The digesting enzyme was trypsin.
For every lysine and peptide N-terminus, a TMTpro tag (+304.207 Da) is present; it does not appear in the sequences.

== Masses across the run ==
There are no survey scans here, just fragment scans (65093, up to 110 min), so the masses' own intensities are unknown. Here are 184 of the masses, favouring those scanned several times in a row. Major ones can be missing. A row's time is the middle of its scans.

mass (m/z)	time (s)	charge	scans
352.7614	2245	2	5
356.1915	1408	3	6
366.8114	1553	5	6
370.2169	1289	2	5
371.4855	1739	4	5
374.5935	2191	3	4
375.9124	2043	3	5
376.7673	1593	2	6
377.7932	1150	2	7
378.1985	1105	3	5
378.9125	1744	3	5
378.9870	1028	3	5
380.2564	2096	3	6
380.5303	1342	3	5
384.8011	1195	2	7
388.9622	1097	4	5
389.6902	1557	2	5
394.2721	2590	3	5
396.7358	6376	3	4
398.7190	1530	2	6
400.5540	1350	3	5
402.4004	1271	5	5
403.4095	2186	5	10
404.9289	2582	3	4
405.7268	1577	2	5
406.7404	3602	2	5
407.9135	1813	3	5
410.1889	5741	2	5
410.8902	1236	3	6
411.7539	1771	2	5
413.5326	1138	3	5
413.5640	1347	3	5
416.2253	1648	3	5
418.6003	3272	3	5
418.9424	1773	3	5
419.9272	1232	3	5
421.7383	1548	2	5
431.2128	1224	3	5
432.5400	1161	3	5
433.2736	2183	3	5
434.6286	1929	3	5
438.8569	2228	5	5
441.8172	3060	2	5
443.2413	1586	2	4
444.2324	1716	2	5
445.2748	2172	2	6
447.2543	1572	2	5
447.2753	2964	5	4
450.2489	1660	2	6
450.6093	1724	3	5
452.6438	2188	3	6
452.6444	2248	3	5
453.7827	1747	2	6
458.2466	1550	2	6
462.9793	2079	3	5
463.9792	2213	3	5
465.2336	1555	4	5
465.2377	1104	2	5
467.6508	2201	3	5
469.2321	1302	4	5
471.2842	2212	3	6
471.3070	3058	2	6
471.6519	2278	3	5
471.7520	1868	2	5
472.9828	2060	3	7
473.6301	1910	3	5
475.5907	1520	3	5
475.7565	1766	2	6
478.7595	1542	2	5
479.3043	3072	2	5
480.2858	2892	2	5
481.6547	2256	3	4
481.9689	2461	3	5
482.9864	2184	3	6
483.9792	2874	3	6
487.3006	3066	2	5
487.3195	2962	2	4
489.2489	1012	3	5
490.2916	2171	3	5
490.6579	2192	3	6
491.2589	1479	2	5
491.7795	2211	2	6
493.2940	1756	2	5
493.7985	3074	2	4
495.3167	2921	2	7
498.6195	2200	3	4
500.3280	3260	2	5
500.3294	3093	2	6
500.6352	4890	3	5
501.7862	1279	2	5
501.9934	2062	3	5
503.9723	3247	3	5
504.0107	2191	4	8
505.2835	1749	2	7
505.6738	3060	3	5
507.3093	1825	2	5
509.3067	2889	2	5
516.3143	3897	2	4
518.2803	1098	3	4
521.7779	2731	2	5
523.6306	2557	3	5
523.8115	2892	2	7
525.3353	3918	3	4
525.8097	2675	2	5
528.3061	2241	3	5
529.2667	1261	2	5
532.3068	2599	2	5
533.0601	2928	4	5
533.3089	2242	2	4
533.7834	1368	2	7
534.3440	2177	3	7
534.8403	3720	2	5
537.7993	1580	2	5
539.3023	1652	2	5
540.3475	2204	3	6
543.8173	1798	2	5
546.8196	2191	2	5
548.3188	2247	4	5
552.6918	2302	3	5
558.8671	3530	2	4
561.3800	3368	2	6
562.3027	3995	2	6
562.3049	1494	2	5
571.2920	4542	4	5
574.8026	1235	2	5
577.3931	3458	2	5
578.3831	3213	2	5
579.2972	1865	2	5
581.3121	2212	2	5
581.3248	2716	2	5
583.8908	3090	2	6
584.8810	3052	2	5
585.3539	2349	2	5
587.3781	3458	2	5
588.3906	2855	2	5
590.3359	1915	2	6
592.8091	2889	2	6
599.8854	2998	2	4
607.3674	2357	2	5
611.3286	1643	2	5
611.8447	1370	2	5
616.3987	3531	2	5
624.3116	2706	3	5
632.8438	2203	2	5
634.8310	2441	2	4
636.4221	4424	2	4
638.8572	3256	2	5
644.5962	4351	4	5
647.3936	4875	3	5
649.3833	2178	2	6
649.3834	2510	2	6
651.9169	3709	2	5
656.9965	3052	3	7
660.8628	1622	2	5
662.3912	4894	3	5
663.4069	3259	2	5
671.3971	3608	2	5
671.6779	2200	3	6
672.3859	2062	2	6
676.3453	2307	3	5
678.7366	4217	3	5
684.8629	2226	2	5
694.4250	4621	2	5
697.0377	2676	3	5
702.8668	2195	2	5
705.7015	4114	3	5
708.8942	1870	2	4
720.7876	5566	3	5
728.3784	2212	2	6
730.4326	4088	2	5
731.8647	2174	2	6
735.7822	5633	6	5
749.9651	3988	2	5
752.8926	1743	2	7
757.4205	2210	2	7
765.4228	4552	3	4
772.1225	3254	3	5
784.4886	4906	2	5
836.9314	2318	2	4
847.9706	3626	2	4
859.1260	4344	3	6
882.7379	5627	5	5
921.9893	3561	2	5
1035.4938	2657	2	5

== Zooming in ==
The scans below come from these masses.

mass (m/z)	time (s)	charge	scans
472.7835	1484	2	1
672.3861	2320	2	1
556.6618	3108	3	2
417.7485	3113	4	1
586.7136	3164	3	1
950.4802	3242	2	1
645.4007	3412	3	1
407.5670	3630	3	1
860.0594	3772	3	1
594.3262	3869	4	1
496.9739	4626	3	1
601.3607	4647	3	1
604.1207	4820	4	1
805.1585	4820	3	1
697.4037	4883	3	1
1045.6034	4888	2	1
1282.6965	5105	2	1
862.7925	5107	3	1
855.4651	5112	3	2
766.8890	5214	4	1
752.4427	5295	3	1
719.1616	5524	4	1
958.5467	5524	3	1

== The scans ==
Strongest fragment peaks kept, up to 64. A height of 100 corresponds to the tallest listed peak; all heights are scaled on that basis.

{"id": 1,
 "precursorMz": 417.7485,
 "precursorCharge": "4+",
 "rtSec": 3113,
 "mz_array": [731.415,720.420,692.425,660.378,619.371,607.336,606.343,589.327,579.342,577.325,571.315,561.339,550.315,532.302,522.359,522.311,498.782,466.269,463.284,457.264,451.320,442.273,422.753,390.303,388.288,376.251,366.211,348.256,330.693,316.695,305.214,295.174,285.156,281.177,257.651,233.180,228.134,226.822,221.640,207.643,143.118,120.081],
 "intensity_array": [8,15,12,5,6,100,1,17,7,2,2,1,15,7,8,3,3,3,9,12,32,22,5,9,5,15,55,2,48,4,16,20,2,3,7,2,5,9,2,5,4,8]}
Annotated peaks:
451.32: y1 +K
522.36: y2 +A
442.27: b1 +H
221.64: b1^2+
295.17: b2^2+ +F
660.38: b3 +A
330.69: b3^2+
731.42: b4 +A
366.21: b4^2+
422.75: b5^2+ +L
466.27: b6^2+ +S
619.37: y3-NH3
720.42: y4-NH3
457.26: b6-H2O^2+
120.08: Imm-F
305.21: tag ion
First choice: HFAALSTNAK
Certainty: confident, 99%

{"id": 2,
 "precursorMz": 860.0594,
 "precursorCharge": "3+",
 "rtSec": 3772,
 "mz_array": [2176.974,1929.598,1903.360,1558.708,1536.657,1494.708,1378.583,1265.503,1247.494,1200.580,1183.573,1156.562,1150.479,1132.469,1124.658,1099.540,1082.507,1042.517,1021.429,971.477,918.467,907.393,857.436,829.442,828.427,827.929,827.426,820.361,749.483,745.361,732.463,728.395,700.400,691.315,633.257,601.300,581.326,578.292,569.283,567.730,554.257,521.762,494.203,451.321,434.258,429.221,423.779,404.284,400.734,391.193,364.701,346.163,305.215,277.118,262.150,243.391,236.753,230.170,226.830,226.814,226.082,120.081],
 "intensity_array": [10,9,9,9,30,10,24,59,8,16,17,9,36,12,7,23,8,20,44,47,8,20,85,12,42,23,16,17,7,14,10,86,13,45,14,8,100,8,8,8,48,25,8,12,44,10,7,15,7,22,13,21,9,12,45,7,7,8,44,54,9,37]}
Annotated peaks:
262.15: y2 +SR
391.19: y3 +E
554.26: y4 +Y
691.32: y5 +H
346.16: y5^2+
820.36: y6 +E
907.39: y7 +S
1021.43: y8 +N
1150.48: y9 +E
1265.50: y10 +D
633.26: y10^2+
1378.58: y11 +L
1536.66: y13 +GT
434.26: b1 +E
581.33: b2 +F
728.40: b3 +F
857.44: b4 +E
971.48: b5 +N
1042.52: b6 +A
1099.54: b7 +G
1200.58: b8 +T
1132.47: y9-H2O
1247.49: y10-H2O
1082.51: b7-NH3
1183.57: b8-NH3
700.40: a3
829.44: a4
277.12: internal FE
120.08: Imm-F
305.22: tag ion
First choice: EFFENAGTLDENSEHYESR
Certainty: confident, 99%

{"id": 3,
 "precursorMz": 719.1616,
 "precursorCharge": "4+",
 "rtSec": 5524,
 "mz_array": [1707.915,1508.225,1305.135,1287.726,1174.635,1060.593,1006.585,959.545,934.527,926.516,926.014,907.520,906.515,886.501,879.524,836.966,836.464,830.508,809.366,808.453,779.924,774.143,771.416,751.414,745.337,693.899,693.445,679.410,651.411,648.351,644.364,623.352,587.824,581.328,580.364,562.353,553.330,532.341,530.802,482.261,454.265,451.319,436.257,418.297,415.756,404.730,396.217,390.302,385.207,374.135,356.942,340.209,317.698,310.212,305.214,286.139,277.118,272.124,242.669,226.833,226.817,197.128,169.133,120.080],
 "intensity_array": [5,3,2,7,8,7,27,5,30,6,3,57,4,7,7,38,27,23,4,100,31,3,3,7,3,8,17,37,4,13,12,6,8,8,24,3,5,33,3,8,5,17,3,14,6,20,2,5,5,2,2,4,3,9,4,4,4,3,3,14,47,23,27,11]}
Annotated peaks:
451.32: y1 +K
580.36: y2 +E
693.45: y3 +L
830.51: y4 +H
415.76: y4^2+
959.55: y5 +E
1060.59: y6 +T
530.80: y6^2+
1174.64: y7 +N
587.82: y7^2+
1287.73: y8 +L
644.36: y8^2+
693.90: y9^2+ +V
751.41: y10^2+ +D
779.92: y11^2+ +G
836.46: y12^2+ +L
934.53: y14^2+ +PV
623.35: y14^3+
418.30: b1 +I
532.34: b2 +N
679.41: b3 +F
808.45: b4 +E
907.52: b5 +V
1006.59: b6 +V
562.35: y2-H2O
771.42: y11-NH3^2+
926.01: y14-NH3^2+
390.30: a1
651.41: a3
879.52: a5
169.13: internal VP-CO
197.13: internal VP
272.12: internal GDV
277.12: internal FE
286.14: internal LGD
310.21: internal PVL
385.21: internal VLGD
482.26: internal PVLGD
581.33: internal PVLGDV
120.08: Imm-F
305.21: tag ion
836.97: y12^2+ isotope
926.52: y14-NH3^2+ isotope
First choice: INFEVVPVLGDVLNTEHLEK
Certainty: confident, 99%

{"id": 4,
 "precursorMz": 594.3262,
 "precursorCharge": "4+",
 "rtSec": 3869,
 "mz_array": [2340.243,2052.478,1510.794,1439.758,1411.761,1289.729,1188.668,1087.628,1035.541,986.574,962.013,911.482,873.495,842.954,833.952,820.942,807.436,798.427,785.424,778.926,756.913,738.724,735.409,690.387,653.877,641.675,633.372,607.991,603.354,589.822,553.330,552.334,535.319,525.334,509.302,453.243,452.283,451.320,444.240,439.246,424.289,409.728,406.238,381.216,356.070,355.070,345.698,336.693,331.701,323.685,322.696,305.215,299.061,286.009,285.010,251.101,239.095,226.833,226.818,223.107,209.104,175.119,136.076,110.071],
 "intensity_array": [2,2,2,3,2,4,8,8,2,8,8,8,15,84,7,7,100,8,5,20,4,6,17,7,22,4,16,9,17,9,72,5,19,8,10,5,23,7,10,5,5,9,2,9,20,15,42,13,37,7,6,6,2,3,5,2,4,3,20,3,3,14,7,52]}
Annotated peaks:
175.12: y1 +R
633.37: y5
603.35: y10^2+
653.88: y11^2+ +T
735.41: y12^2+ +Y
778.93: y13^2+ +S
807.44: y14^2+ +G
842.95: y15^2+ +A
911.48: y16^2+ +H
607.99: y16^3+
962.01: y17^2+ +T
641.68: y17^3+
452.28: b1 +F
553.33: b2 +T
690.39: b3 +H
345.70: b3^2+
381.22: b4^2+ +A
409.73: b5^2+ +G
453.24: b6^2+ +S
873.50: y7-NH3
986.57: y8-NH3
1087.63: y9-NH3
1188.67: y10-NH3
1289.73: y11-NH3
798.43: y14-H2O^2+
833.95: y15-H2O^2+
535.32: b2-H2O
336.69: b3-H2O^2+
444.24: b6-H2O^2+
424.29: a1
525.33: a2
589.82: p-H2O^4+
209.10: internal HA
223.11: internal SY-CO
251.10: internal SY
110.07: Imm-H
136.08: Imm-Y
305.22: tag ion
First choice: FTHAGSYTTTITRPTLFR
Certainty: confident, 99%

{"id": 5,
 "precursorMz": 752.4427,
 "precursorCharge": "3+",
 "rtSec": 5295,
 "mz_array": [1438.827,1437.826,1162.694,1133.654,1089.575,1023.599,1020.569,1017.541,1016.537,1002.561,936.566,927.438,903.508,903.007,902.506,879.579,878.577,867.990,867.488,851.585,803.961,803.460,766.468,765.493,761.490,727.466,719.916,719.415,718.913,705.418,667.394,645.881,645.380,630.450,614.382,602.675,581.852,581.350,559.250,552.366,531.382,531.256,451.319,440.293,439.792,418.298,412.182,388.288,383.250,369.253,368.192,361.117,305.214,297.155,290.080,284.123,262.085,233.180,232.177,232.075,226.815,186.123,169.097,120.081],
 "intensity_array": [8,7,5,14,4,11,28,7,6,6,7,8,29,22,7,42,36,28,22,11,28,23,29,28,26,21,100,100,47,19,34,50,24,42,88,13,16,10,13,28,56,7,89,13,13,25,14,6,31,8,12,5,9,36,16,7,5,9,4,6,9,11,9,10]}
Annotated peaks:
451.32: y1 +K
552.37: y2 +T
667.39: y3 +D
766.47: y4 +V
936.57: y6 +GI
1023.60: y7 +S
418.30: b1 +I
531.38: b2 +L
630.45: b3 +V
761.49: b4 +M
1020.57: b7 +SN(+0.98)G
1133.65: b8 +L
1002.56: b7-H2O
305.21: tag ion
First choice: ILVMSN(+0.98)GLVSGIVDTK
Certainty: confident, 98%

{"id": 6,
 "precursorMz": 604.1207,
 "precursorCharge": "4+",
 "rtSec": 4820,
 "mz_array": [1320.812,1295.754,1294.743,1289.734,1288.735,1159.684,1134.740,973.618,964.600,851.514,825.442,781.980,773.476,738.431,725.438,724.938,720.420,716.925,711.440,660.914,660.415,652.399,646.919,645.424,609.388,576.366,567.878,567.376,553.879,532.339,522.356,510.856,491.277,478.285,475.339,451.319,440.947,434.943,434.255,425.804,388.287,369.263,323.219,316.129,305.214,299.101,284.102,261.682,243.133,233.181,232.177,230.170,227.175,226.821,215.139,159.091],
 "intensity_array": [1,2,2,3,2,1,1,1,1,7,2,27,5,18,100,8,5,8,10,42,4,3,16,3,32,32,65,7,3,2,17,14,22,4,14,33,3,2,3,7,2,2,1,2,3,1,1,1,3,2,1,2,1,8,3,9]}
Annotated peaks:
451.32: y1 +K
522.36: y2 +A
261.68: y2^2+
609.39: y3 +S
738.43: y4 +E
851.51: y5 +I
964.60: y6 +I
369.26: b1^2+ +K
425.80: b2^2+ +I
475.34: b3^2+ +V
510.86: b4^2+ +A
1134.74: b5 +N
567.88: b5^2+
660.91: b6^2+ +W
725.44: b7^2+ +E
781.98: b8^2+ +I
720.42: y4-H2O
652.40: b6-NH3^2+
716.93: b7-NH3^2+
215.14: internal EI-CO
227.18: internal II
243.13: internal EI
316.13: internal WE
159.09: Imm-W
305.21: tag ion
First choice: KIVANWEIIESAK
Certainty: confident, 99%

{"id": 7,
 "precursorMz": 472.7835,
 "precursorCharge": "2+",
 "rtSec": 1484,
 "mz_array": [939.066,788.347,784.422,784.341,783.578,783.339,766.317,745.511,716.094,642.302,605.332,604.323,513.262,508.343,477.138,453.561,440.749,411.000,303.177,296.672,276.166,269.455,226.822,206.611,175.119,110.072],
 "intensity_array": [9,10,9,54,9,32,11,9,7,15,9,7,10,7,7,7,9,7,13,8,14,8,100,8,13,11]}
Annotated peaks: none
First choice: no confident match

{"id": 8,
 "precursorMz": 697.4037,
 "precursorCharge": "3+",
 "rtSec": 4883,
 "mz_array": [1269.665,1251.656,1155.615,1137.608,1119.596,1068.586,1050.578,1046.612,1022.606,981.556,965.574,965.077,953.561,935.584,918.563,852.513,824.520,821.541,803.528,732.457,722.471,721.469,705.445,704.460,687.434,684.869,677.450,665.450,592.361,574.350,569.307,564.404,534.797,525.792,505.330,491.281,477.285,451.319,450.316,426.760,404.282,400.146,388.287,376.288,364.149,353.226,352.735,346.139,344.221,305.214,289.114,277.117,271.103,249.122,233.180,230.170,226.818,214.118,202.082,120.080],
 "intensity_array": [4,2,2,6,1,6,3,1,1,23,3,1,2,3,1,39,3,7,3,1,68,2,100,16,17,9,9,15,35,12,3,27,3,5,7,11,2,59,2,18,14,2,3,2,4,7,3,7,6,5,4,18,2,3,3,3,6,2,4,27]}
Annotated peaks:
451.32: y1 +K
564.40: y2 +L
665.45: y3 +T
722.47: y4 +G
821.54: y5 +V
935.58: y6 +N
1022.61: y7 +S
404.28: b1 +V
505.33: b2 +T
592.36: b3 +S
705.45: b4 +I
852.51: b5 +F
981.56: b6 +E
1068.59: b7 +S
1155.62: b8 +S
1269.67: b9 +N
704.46: y4-H2O
352.74: y4-H2O^2+
353.23: y4-NH3^2+
803.53: y5-H2O
918.56: y6-NH3
684.87: y10-NH3^2+
574.35: b3-H2O
687.43: b4-H2O
1050.58: b7-H2O
1137.61: b8-H2O
1251.66: b9-H2O
376.29: a1
677.45: a4
824.52: a5
953.56: a6
202.08: internal SN
214.12: internal NV
249.12: internal FE-CO
271.10: internal SSN-H2O
277.12: internal FE
289.11: internal SSN
346.14: internal FES-H2O
364.15: internal FES
120.08: Imm-F
305.21: tag ion
First choice: VTSIFESSNVGTLK
Certainty: confident, 99%

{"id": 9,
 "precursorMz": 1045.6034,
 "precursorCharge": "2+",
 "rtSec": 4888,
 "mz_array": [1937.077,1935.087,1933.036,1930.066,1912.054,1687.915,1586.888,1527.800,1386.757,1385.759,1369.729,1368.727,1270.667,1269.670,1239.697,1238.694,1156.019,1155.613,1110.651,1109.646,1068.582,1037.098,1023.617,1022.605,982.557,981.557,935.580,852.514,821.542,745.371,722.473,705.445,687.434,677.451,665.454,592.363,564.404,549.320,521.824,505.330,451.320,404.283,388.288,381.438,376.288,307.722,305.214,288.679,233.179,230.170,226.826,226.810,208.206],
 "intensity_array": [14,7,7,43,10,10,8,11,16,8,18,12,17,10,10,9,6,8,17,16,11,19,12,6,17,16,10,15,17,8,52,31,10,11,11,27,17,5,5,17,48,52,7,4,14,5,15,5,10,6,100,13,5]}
Same neutral mass as scan 8, at another charge and at about the same time. The peaks in common include scan 8's b8, b9, y1, y2, y3, y4, y5 and y6.
Annotated peaks:
451.32: y1 +K
564.40: y2 +L
665.45: y3 +T
722.47: y4 +G
821.54: y5 +V
935.58: y6 +N
1109.65: y8 +SS
1238.69: y9 +E
1385.76: y10 +F
404.28: b1 +V
505.33: b2 +T
592.36: b3 +S
705.45: b4 +I
852.51: b5 +F
981.56: b6 +E
1068.58: b7 +S
1155.61: b8 +S
1269.67: b9 +N
1368.73: b10 +V
687.43: b4-H2O
376.29: a1
677.45: a4
1037.10: p-NH3^2+
305.21: tag ion
982.56: b6 isotope
1110.65: y8 isotope
1239.70: y9 isotope
1369.73: b10 isotope
First choice: VTSIFESSNVGTLK
Certainty: confident, 99%

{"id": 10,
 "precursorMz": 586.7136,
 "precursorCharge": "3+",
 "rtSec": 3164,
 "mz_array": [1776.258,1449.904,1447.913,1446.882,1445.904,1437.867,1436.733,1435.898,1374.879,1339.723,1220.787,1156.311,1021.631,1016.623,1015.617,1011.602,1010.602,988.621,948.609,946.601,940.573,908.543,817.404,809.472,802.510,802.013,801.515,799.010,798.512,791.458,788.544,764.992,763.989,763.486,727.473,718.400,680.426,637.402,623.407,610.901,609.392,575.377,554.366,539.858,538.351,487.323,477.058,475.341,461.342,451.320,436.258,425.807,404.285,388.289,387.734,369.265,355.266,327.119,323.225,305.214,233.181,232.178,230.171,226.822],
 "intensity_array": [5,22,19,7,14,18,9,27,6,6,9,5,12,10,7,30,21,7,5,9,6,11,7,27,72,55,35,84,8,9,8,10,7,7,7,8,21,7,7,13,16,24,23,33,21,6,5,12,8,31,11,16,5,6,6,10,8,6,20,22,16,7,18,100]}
Annotated peaks:
451.32: y1 +K
538.35: y2 +S
609.39: y3 +A
680.43: y4 +A
809.47: y5 +E
908.54: y6 +V
1021.63: y7 +L
369.27: b1^2+ +K
425.81: b2^2+ +L
475.34: b3^2+ +V
539.86: b4^2+ +E
575.38: b5^2+ +A
1220.79: b6 +A
610.90: b6^2+
791.46: y5-H2O
305.21: tag ion
First choice: KLVEAASK
Certainty: confident, 99%

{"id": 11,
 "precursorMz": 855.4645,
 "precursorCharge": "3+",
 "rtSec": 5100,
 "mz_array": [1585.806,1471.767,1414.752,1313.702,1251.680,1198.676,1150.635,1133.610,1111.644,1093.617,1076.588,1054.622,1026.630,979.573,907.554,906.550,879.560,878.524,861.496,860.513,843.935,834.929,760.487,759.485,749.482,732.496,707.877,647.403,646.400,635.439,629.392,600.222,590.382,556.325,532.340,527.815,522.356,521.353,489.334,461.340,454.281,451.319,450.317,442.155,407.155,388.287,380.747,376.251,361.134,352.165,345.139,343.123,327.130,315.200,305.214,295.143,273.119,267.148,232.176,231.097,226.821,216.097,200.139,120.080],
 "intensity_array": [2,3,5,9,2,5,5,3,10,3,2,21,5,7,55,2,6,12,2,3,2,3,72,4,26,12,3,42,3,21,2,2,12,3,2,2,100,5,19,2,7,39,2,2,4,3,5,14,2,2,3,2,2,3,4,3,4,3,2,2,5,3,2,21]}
Annotated peaks:
451.32: y1 +K
522.36: y2 +A
635.44: y3 +I
749.48: y4 +N
878.52: y5 +E
979.57: y6 +T
1093.62: y7 +N
1150.64: y8 +G
1251.68: y9 +T
376.25: b1 +A
489.33: b2 +I
590.38: b3 +T
647.40: b4 +G
760.49: b5 +I
907.55: b6 +F
1054.62: b7 +F
1111.64: b8 +G
1198.68: b9 +S
1313.70: b10 +D
1414.75: b11 +T
1471.77: b12 +G
1585.81: b13 +N
860.51: y5-H2O
861.50: y5-NH3
1076.59: y7-NH3
1133.61: y8-NH3
629.39: b4-H2O
461.34: a2
732.50: a5
879.56: a6
1026.63: a7
216.10: internal NT
231.10: internal TE
267.15: internal FF-CO
273.12: internal TGN
295.14: internal FF
327.13: internal NTE-H2O
345.14: internal NTE
352.17: internal FFG
361.13: internal GSDT
407.16: internal FGSD
120.08: Imm-F
305.21: tag ion
First choice: AITGIFFGSDTGNTENIAK
Certainty: confident, 99%

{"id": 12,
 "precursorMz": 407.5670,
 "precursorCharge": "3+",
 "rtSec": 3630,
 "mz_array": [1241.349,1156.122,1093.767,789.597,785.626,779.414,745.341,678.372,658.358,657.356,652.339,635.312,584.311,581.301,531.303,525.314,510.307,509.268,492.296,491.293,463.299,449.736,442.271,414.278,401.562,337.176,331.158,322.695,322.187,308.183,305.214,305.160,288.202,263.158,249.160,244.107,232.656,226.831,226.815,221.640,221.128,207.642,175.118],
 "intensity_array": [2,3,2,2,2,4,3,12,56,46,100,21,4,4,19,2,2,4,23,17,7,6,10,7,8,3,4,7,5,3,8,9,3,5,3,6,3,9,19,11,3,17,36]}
Annotated peaks:
175.12: y1 +R
288.20: y2 +L
531.30: y4 +GW
678.37: y5 +F
779.41: y6 +T
442.27: b1 +H
221.64: b1^2+
525.31: b2-H2O
263.16: b2-H2O^2+
414.28: a1
401.56: p-H2O^3+
305.21: tag ion
First choice: HTFGWLR
Certainty: confident, 98%

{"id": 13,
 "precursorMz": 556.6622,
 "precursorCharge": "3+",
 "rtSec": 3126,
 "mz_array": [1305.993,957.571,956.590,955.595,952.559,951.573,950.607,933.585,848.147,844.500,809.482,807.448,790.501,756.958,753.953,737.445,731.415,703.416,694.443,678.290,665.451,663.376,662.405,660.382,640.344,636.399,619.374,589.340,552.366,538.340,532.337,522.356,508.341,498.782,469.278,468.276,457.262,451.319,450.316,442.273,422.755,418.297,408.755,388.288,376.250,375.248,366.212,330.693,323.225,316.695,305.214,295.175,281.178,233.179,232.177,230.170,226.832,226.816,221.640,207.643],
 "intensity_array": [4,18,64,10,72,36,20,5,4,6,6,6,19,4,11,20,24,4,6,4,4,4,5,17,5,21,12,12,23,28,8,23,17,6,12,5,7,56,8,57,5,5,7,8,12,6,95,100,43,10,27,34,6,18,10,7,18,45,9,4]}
The same neutral mass as scan 1, at another charge and at about the same time. Recurring here: that scan's b2^2+, b3, b3^2+, b4, b4^2+, b5^2+, y1 and y2.
Annotated peaks:
451.32: y1 +K
522.36: y2 +A
636.40: y3 +N
737.45: y4 +T
442.27: b1 +H
221.64: b1^2+
589.34: b2 +F
295.18: b2^2+
660.38: b3 +A
330.69: b3^2+
731.42: b4 +A
366.21: b4^2+
844.50: b5 +L
422.76: b5^2+
619.37: y3-NH3
807.45: y5-NH3
457.26: b6-H2O^2+
703.42: a4
305.21: tag ion
First choice: HFAALSTNAK
Certainty: confident, 99%

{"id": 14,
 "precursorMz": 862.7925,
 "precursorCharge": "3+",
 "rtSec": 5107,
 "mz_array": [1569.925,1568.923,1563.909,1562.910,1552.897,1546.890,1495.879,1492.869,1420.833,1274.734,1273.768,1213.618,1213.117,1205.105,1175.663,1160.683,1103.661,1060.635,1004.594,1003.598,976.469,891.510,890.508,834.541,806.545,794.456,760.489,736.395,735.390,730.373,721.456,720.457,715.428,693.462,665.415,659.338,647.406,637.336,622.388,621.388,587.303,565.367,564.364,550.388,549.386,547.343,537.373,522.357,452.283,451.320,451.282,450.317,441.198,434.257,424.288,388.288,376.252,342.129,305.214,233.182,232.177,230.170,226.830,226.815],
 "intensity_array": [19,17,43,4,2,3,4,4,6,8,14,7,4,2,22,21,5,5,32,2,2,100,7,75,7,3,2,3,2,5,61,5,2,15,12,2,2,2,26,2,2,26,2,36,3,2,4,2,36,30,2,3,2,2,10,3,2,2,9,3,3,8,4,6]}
Annotated peaks:
451.32: y1 +K
522.36: y2 +A
637.34: y9^2+
376.25: b1 +A
647.41: b4 +ITG
760.49: b5 +I
305.21: tag ion
First choice: AITGIFFGSDTGNTENIAK with a sodium ion in place of a proton (+21.982 Da) (unlocalised)
Certainty: tentative, 40%

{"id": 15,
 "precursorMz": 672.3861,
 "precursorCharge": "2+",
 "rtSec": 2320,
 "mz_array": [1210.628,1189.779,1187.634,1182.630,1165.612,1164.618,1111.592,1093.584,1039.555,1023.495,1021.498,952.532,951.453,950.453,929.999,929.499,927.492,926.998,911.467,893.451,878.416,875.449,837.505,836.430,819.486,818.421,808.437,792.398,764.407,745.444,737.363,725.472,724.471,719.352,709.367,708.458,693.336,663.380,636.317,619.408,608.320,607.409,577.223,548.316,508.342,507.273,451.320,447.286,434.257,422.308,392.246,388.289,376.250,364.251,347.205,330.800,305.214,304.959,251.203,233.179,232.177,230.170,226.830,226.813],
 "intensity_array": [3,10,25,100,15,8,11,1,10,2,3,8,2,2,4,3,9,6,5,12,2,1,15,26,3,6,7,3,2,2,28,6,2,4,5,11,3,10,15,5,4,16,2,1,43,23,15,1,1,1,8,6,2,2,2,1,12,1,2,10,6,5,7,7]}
Annotated peaks:
451.32: y1 +K
508.34: y2 +G
607.41: y3 +V
708.46: y4 +T
837.51: y5 +E
952.53: y6 +D
392.25: b1 +S
507.27: b2 +D
636.32: b3 +E
737.36: b4 +T
836.43: b5 +V
893.45: b6 +G
819.49: y5-H2O
719.35: b4-H2O
818.42: b5-H2O
875.45: b6-H2O
364.25: a1
608.32: a3
709.37: a4
808.44: a5
663.38: p-H2O^2+
305.21: tag ion
First choice: SDETVGK
Certainty: confident, 99%

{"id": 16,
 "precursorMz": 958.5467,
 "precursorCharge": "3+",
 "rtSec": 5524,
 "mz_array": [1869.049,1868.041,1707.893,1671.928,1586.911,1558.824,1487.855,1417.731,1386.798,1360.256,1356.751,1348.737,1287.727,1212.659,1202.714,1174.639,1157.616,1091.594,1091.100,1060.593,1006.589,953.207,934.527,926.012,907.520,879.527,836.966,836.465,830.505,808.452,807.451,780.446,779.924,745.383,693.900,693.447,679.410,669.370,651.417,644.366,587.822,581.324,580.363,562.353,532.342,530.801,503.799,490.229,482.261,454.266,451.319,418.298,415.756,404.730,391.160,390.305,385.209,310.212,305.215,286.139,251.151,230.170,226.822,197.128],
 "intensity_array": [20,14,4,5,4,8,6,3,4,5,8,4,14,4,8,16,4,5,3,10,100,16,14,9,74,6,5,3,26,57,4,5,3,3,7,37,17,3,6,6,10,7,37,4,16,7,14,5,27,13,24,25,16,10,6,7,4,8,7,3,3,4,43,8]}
The same neutral mass as scan 3, in a different charge state and at about the same time. Shared peaks include scan 3's y7, y7^2+, y8, y8^2+, y9^2+, y11^2+, y12^2+ and y14^2+.
Annotated peaks:
451.32: y1 +K
580.36: y2 +E
693.45: y3 +L
830.51: y4 +H
415.76: y4^2+
1060.59: y6 +TE
530.80: y6^2+
1174.64: y7 +N
587.82: y7^2+
1287.73: y8 +L
644.37: y8^2+
1386.80: y9 +V
693.90: y9^2+
779.92: y11^2+ +GD
1671.93: y12 +L
836.47: y12^2+
1868.04: y14 +PV
934.53: y14^2+
418.30: b1 +I
532.34: b2 +N
679.41: b3 +F
808.45: b4 +E
907.52: b5 +V
1006.59: b6 +V
1202.71: b8 +PV
1487.86: b11 +LGD
1586.91: b12 +V
1091.10: b17^2+
562.35: y2-H2O
1157.62: y7-NH3
926.01: y14-NH3^2+
390.31: a1
651.42: a3
879.53: a5
197.13: internal VP
251.15: internal HL
286.14: internal LGD
310.21: internal PVL
385.21: internal VLGD
391.16: internal NFE
482.26: internal PVLGD
490.23: internal NFEV
305.22: tag ion
836.97: y12^2+ isotope
1091.59: b17^2+ isotope
1869.05: y14 isotope
First choice: INFEVVPVLGDVLNTEHLEK
Certainty: confident, 99%

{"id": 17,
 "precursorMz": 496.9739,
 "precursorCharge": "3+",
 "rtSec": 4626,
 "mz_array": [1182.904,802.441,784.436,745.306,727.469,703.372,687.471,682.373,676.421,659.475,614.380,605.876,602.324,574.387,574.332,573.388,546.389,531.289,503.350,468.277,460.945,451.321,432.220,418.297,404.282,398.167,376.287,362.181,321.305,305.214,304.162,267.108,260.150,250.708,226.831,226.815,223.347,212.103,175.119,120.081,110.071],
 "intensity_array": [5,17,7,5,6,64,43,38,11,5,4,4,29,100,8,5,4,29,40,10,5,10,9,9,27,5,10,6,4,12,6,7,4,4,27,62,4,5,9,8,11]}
Annotated peaks:
175.12: y1 +R
304.16: y2 +E
432.22: y3 +Q
531.29: y4 +V
602.32: y5 +A
703.37: y6 +T
802.44: y7 +V
404.28: b1 +V
503.35: b2 +V
574.39: b3 +A
687.47: b4 +I
784.44: y7-H2O
376.29: a1
546.39: a3
659.48: a4
305.21: tag ion
First choice: VVAIVTAVQER
Certainty: confident, 99%

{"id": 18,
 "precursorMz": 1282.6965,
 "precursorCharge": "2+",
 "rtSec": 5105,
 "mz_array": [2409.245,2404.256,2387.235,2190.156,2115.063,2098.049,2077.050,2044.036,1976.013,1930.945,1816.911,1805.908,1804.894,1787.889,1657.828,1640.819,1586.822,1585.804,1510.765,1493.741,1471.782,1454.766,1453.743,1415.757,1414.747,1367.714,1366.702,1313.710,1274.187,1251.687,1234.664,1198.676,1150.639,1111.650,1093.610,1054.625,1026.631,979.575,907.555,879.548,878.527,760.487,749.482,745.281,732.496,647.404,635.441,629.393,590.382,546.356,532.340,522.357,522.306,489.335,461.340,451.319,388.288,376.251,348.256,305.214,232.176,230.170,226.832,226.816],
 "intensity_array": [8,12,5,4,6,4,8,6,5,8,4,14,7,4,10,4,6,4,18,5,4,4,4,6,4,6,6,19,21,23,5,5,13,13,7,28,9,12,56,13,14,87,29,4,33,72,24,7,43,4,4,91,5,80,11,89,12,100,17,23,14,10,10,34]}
Same neutral mass as scan 11, at another charge and at about the same time. Recurring here: scan 11's y2, y3, y4, y5, y6, y7, y8 and y9.
Annotated peaks:
451.32: y1 +K
522.36: y2 +A
635.44: y3 +I
749.48: y4 +N
878.53: y5 +E
979.58: y6 +T
1093.61: y7 +N
1150.64: y8 +G
1251.69: y9 +T
1366.70: y10 +D
1453.74: y11 +S
1510.77: y12 +G
1657.83: y13 +F
1804.89: y14 +F
376.25: b1 +A
489.34: b2 +I
590.38: b3 +T
647.40: b4 +G
760.49: b5 +I
907.56: b6 +F
1054.63: b7 +F
1111.65: b8 +G
1198.68: b9 +S
1313.71: b10 +D
1414.75: b11 +T
1471.78: b12 +G
1585.80: b13 +N
1234.66: y9-NH3
1493.74: y12-NH3
1640.82: y13-NH3
1787.89: y14-NH3
629.39: b4-H2O
348.26: a1
461.34: a2
732.50: a5
1026.63: a7
1274.19: p-NH3^2+
305.21: tag ion
1367.71: y10 isotope
1415.76: b11 isotope
1805.91: y14 isotope
First choice: AITGIFFGSDTGNTENIAK
Certainty: confident, 99%

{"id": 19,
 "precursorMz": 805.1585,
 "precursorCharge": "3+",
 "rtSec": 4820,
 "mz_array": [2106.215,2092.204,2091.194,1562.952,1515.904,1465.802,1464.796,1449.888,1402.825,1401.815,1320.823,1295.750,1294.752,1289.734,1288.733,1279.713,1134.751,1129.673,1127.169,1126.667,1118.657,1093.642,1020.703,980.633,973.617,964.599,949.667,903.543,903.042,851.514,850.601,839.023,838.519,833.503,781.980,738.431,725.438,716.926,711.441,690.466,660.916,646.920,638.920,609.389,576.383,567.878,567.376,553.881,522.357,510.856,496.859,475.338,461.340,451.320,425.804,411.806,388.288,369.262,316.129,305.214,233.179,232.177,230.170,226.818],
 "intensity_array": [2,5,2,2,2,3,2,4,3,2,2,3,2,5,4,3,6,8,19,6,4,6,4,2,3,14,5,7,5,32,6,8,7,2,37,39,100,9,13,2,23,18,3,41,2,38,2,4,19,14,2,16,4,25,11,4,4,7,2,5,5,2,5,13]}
Same neutral mass as scan 6, in a different charge state and at about the same time. The peaks in common include scan 6's b7^2+, b8^2+, y1, y2, y3, y4, y5 and y6.
Annotated peaks:
451.32: y1 +K
522.36: y2 +A
609.39: y3 +S
738.43: y4 +E
851.51: y5 +I
964.60: y6 +I
1093.64: y7 +E
1279.71: y8 +W
1464.80: y10 +AN
369.26: b1^2+ +K
850.60: b2 +I
425.80: b2^2+
949.67: b3 +V
475.34: b3^2+
1020.70: b4 +A
510.86: b4^2+
1134.75: b5 +N
567.88: b5^2+
1320.82: b6 +W
660.92: b6^2+
725.44: b7^2+ +E
1562.95: b8 +I
781.98: b8^2+
838.52: b9^2+ +I
903.04: b10^2+ +E
833.50: y5-H2O
716.93: b7-NH3^2+
316.13: internal WE
305.21: tag ion
839.02: b9^2+ isotope
903.54: b10^2+ isotope
1465.80: y10 isotope
First choice: KIVANWEIIESAK
Certainty: confident, 99%

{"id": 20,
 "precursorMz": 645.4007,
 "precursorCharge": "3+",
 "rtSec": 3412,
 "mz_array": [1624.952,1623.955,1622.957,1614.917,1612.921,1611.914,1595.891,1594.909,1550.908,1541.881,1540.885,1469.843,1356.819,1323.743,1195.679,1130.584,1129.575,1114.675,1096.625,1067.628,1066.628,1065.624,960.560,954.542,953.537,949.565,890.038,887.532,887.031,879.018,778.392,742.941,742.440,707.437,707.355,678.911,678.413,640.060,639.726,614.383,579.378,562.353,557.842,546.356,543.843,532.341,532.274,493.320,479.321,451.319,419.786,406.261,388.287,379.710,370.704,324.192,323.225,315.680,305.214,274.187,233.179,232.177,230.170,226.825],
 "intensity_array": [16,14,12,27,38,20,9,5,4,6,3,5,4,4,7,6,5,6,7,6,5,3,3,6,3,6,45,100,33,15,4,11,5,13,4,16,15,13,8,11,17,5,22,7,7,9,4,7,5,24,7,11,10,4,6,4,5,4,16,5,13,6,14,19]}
Annotated peaks:
451.32: y1 +K
579.38: y2 +Q
707.44: y3 +Q
949.57: y5 +EL
1096.63: y6 +F
406.26: b1 +T
419.79: b2^2+ +K
493.32: b3^2+ +F
1114.68: b4 +E
557.84: b4^2+
614.38: b5^2+ +L
678.41: b6^2+ +Q
742.44: b7^2+ +Q
562.35: y2-NH3
639.73: p-NH3^3+
305.21: tag ion
640.06: p-NH3^3+ isotope
678.91: b6^2+ isotope
First choice: TKFELQQK
Certainty: confident, 99%

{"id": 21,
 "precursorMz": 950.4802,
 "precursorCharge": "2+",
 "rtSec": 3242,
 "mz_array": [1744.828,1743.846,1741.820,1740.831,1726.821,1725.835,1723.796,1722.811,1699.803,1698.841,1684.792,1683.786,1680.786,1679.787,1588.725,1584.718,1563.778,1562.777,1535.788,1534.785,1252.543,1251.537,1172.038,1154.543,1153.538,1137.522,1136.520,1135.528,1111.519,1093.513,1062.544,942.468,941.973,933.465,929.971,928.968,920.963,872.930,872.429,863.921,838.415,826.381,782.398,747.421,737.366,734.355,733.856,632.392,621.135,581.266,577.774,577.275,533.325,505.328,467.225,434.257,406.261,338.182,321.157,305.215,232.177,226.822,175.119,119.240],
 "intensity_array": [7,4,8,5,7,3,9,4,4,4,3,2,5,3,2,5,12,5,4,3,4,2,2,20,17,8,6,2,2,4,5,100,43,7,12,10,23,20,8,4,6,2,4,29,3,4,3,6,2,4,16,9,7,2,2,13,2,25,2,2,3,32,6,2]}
Annotated peaks:
175.12: y1 +R
338.18: y2 +Y
467.23: y3 +E
581.27: y4 +N
737.37: y5 +R
838.42: y6 +T
1153.54: y8 +WE
577.28: y8^2+
733.86: y11^2+ +VVD
434.26: b1 +E
533.33: b2 +V
632.39: b3 +V
747.42: b4 +D
1062.54: b6 +WE
1562.78: b10
1725.84: b11 +Y
321.16: y2-NH3
1135.53: y8-H2O
1136.52: y8-NH3
1251.54: y9-NH3
406.26: a1
505.33: a2
1534.79: a10
941.97: p-NH3^2+
305.22: tag ion
734.36: y11^2+ isotope
1137.52: y8-NH3 isotope
1154.54: y8 isotope
1535.79: a10 isotope
First choice: EVVDWETRNEYR
Certainty: confident, 99%

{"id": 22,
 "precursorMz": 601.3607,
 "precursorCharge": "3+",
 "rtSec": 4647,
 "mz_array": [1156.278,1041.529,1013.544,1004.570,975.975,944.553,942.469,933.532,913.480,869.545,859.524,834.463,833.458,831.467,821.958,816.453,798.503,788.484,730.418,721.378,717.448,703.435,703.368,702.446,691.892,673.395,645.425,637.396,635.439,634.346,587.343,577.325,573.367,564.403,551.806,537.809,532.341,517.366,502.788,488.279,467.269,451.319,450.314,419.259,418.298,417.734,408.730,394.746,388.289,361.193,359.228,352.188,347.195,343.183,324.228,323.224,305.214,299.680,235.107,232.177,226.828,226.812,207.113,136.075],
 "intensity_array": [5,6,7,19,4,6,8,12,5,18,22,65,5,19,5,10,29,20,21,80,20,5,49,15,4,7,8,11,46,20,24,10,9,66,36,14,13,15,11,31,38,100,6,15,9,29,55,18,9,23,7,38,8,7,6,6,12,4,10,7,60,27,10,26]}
Annotated peaks:
451.32: y1 +K
564.40: y2 +L
635.44: y3 +A
798.50: y4 +Y
869.55: y5 +A
577.33: b4
634.35: b5 +G
721.38: b6 +S
834.46: b7 +L
933.53: b8 +V
1004.57: b9 +A
488.28: b3-H2O
703.37: b6-H2O
816.45: b7-H2O
207.11: internal AY-CO
235.11: internal AY
136.08: Imm-Y
305.21: tag ion
First choice: GSGAGSLVAYALK
Certainty: confident, 99%

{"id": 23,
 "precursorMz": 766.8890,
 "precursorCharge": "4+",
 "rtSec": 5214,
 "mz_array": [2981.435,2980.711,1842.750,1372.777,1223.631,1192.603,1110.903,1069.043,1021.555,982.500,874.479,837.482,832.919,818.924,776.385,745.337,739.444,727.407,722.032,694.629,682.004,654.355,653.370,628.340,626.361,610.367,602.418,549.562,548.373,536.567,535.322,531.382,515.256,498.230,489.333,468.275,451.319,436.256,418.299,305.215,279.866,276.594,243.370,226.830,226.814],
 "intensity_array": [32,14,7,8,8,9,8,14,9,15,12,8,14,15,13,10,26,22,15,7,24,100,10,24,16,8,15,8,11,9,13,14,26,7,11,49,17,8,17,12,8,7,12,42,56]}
Annotated peaks:
515.26: y4
628.34: y5 +L
727.41: y6 +V
874.48: y7 +F
1021.56: y8 +F
1192.60: y10 +GN
436.26: b1 +M
535.32: b2 +V
982.50: b6
776.39: b11^2+
832.92: b12^2+ +L
682.00: b16^3+
498.23: y4-NH3
305.22: tag ion
First choice: MVFQDGLFHGDLHAGNFFVLPENR
Certainty: fairly confident, 90%

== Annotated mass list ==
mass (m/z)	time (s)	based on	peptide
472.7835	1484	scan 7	unknown
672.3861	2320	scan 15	SDETVGK
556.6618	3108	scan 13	HFAALSTNAK
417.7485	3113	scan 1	HFAALSTNAK
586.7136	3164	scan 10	KLVEAASK
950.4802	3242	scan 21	EVVDWETRNEYR
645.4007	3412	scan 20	TKFELQQK
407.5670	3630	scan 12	HTFGWLR
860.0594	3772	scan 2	EFFENAGTLDENSEHYESR
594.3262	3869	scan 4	FTHAGSYTTTITRPTLFR
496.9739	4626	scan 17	VVAIVTAVQER
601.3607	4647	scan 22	GSGAGSLVAYALK
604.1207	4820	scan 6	KIVANWEIIESAK
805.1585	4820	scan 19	KIVANWEIIESAK
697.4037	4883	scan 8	VTSIFESSNVGTLK
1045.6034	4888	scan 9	VTSIFESSNVGTLK
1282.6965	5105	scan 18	AITGIFFGSDTGNTENIAK
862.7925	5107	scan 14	AITGIFFGSDTGNTENIAK and a sodium ion in place of a proton (+21.982 Da), position not fixed by the fragments (only a guess)
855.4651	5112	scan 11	AITGIFFGSDTGNTENIAK
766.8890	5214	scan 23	MVFQDGLFHGDLHAGNFFVLPENR
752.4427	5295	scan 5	ILVMSN(+0.98)GLVSGIVDTK
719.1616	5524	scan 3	INFEVVPVLGDVLNTEHLEK
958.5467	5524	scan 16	INFEVVPVLGDVLNTEHLEK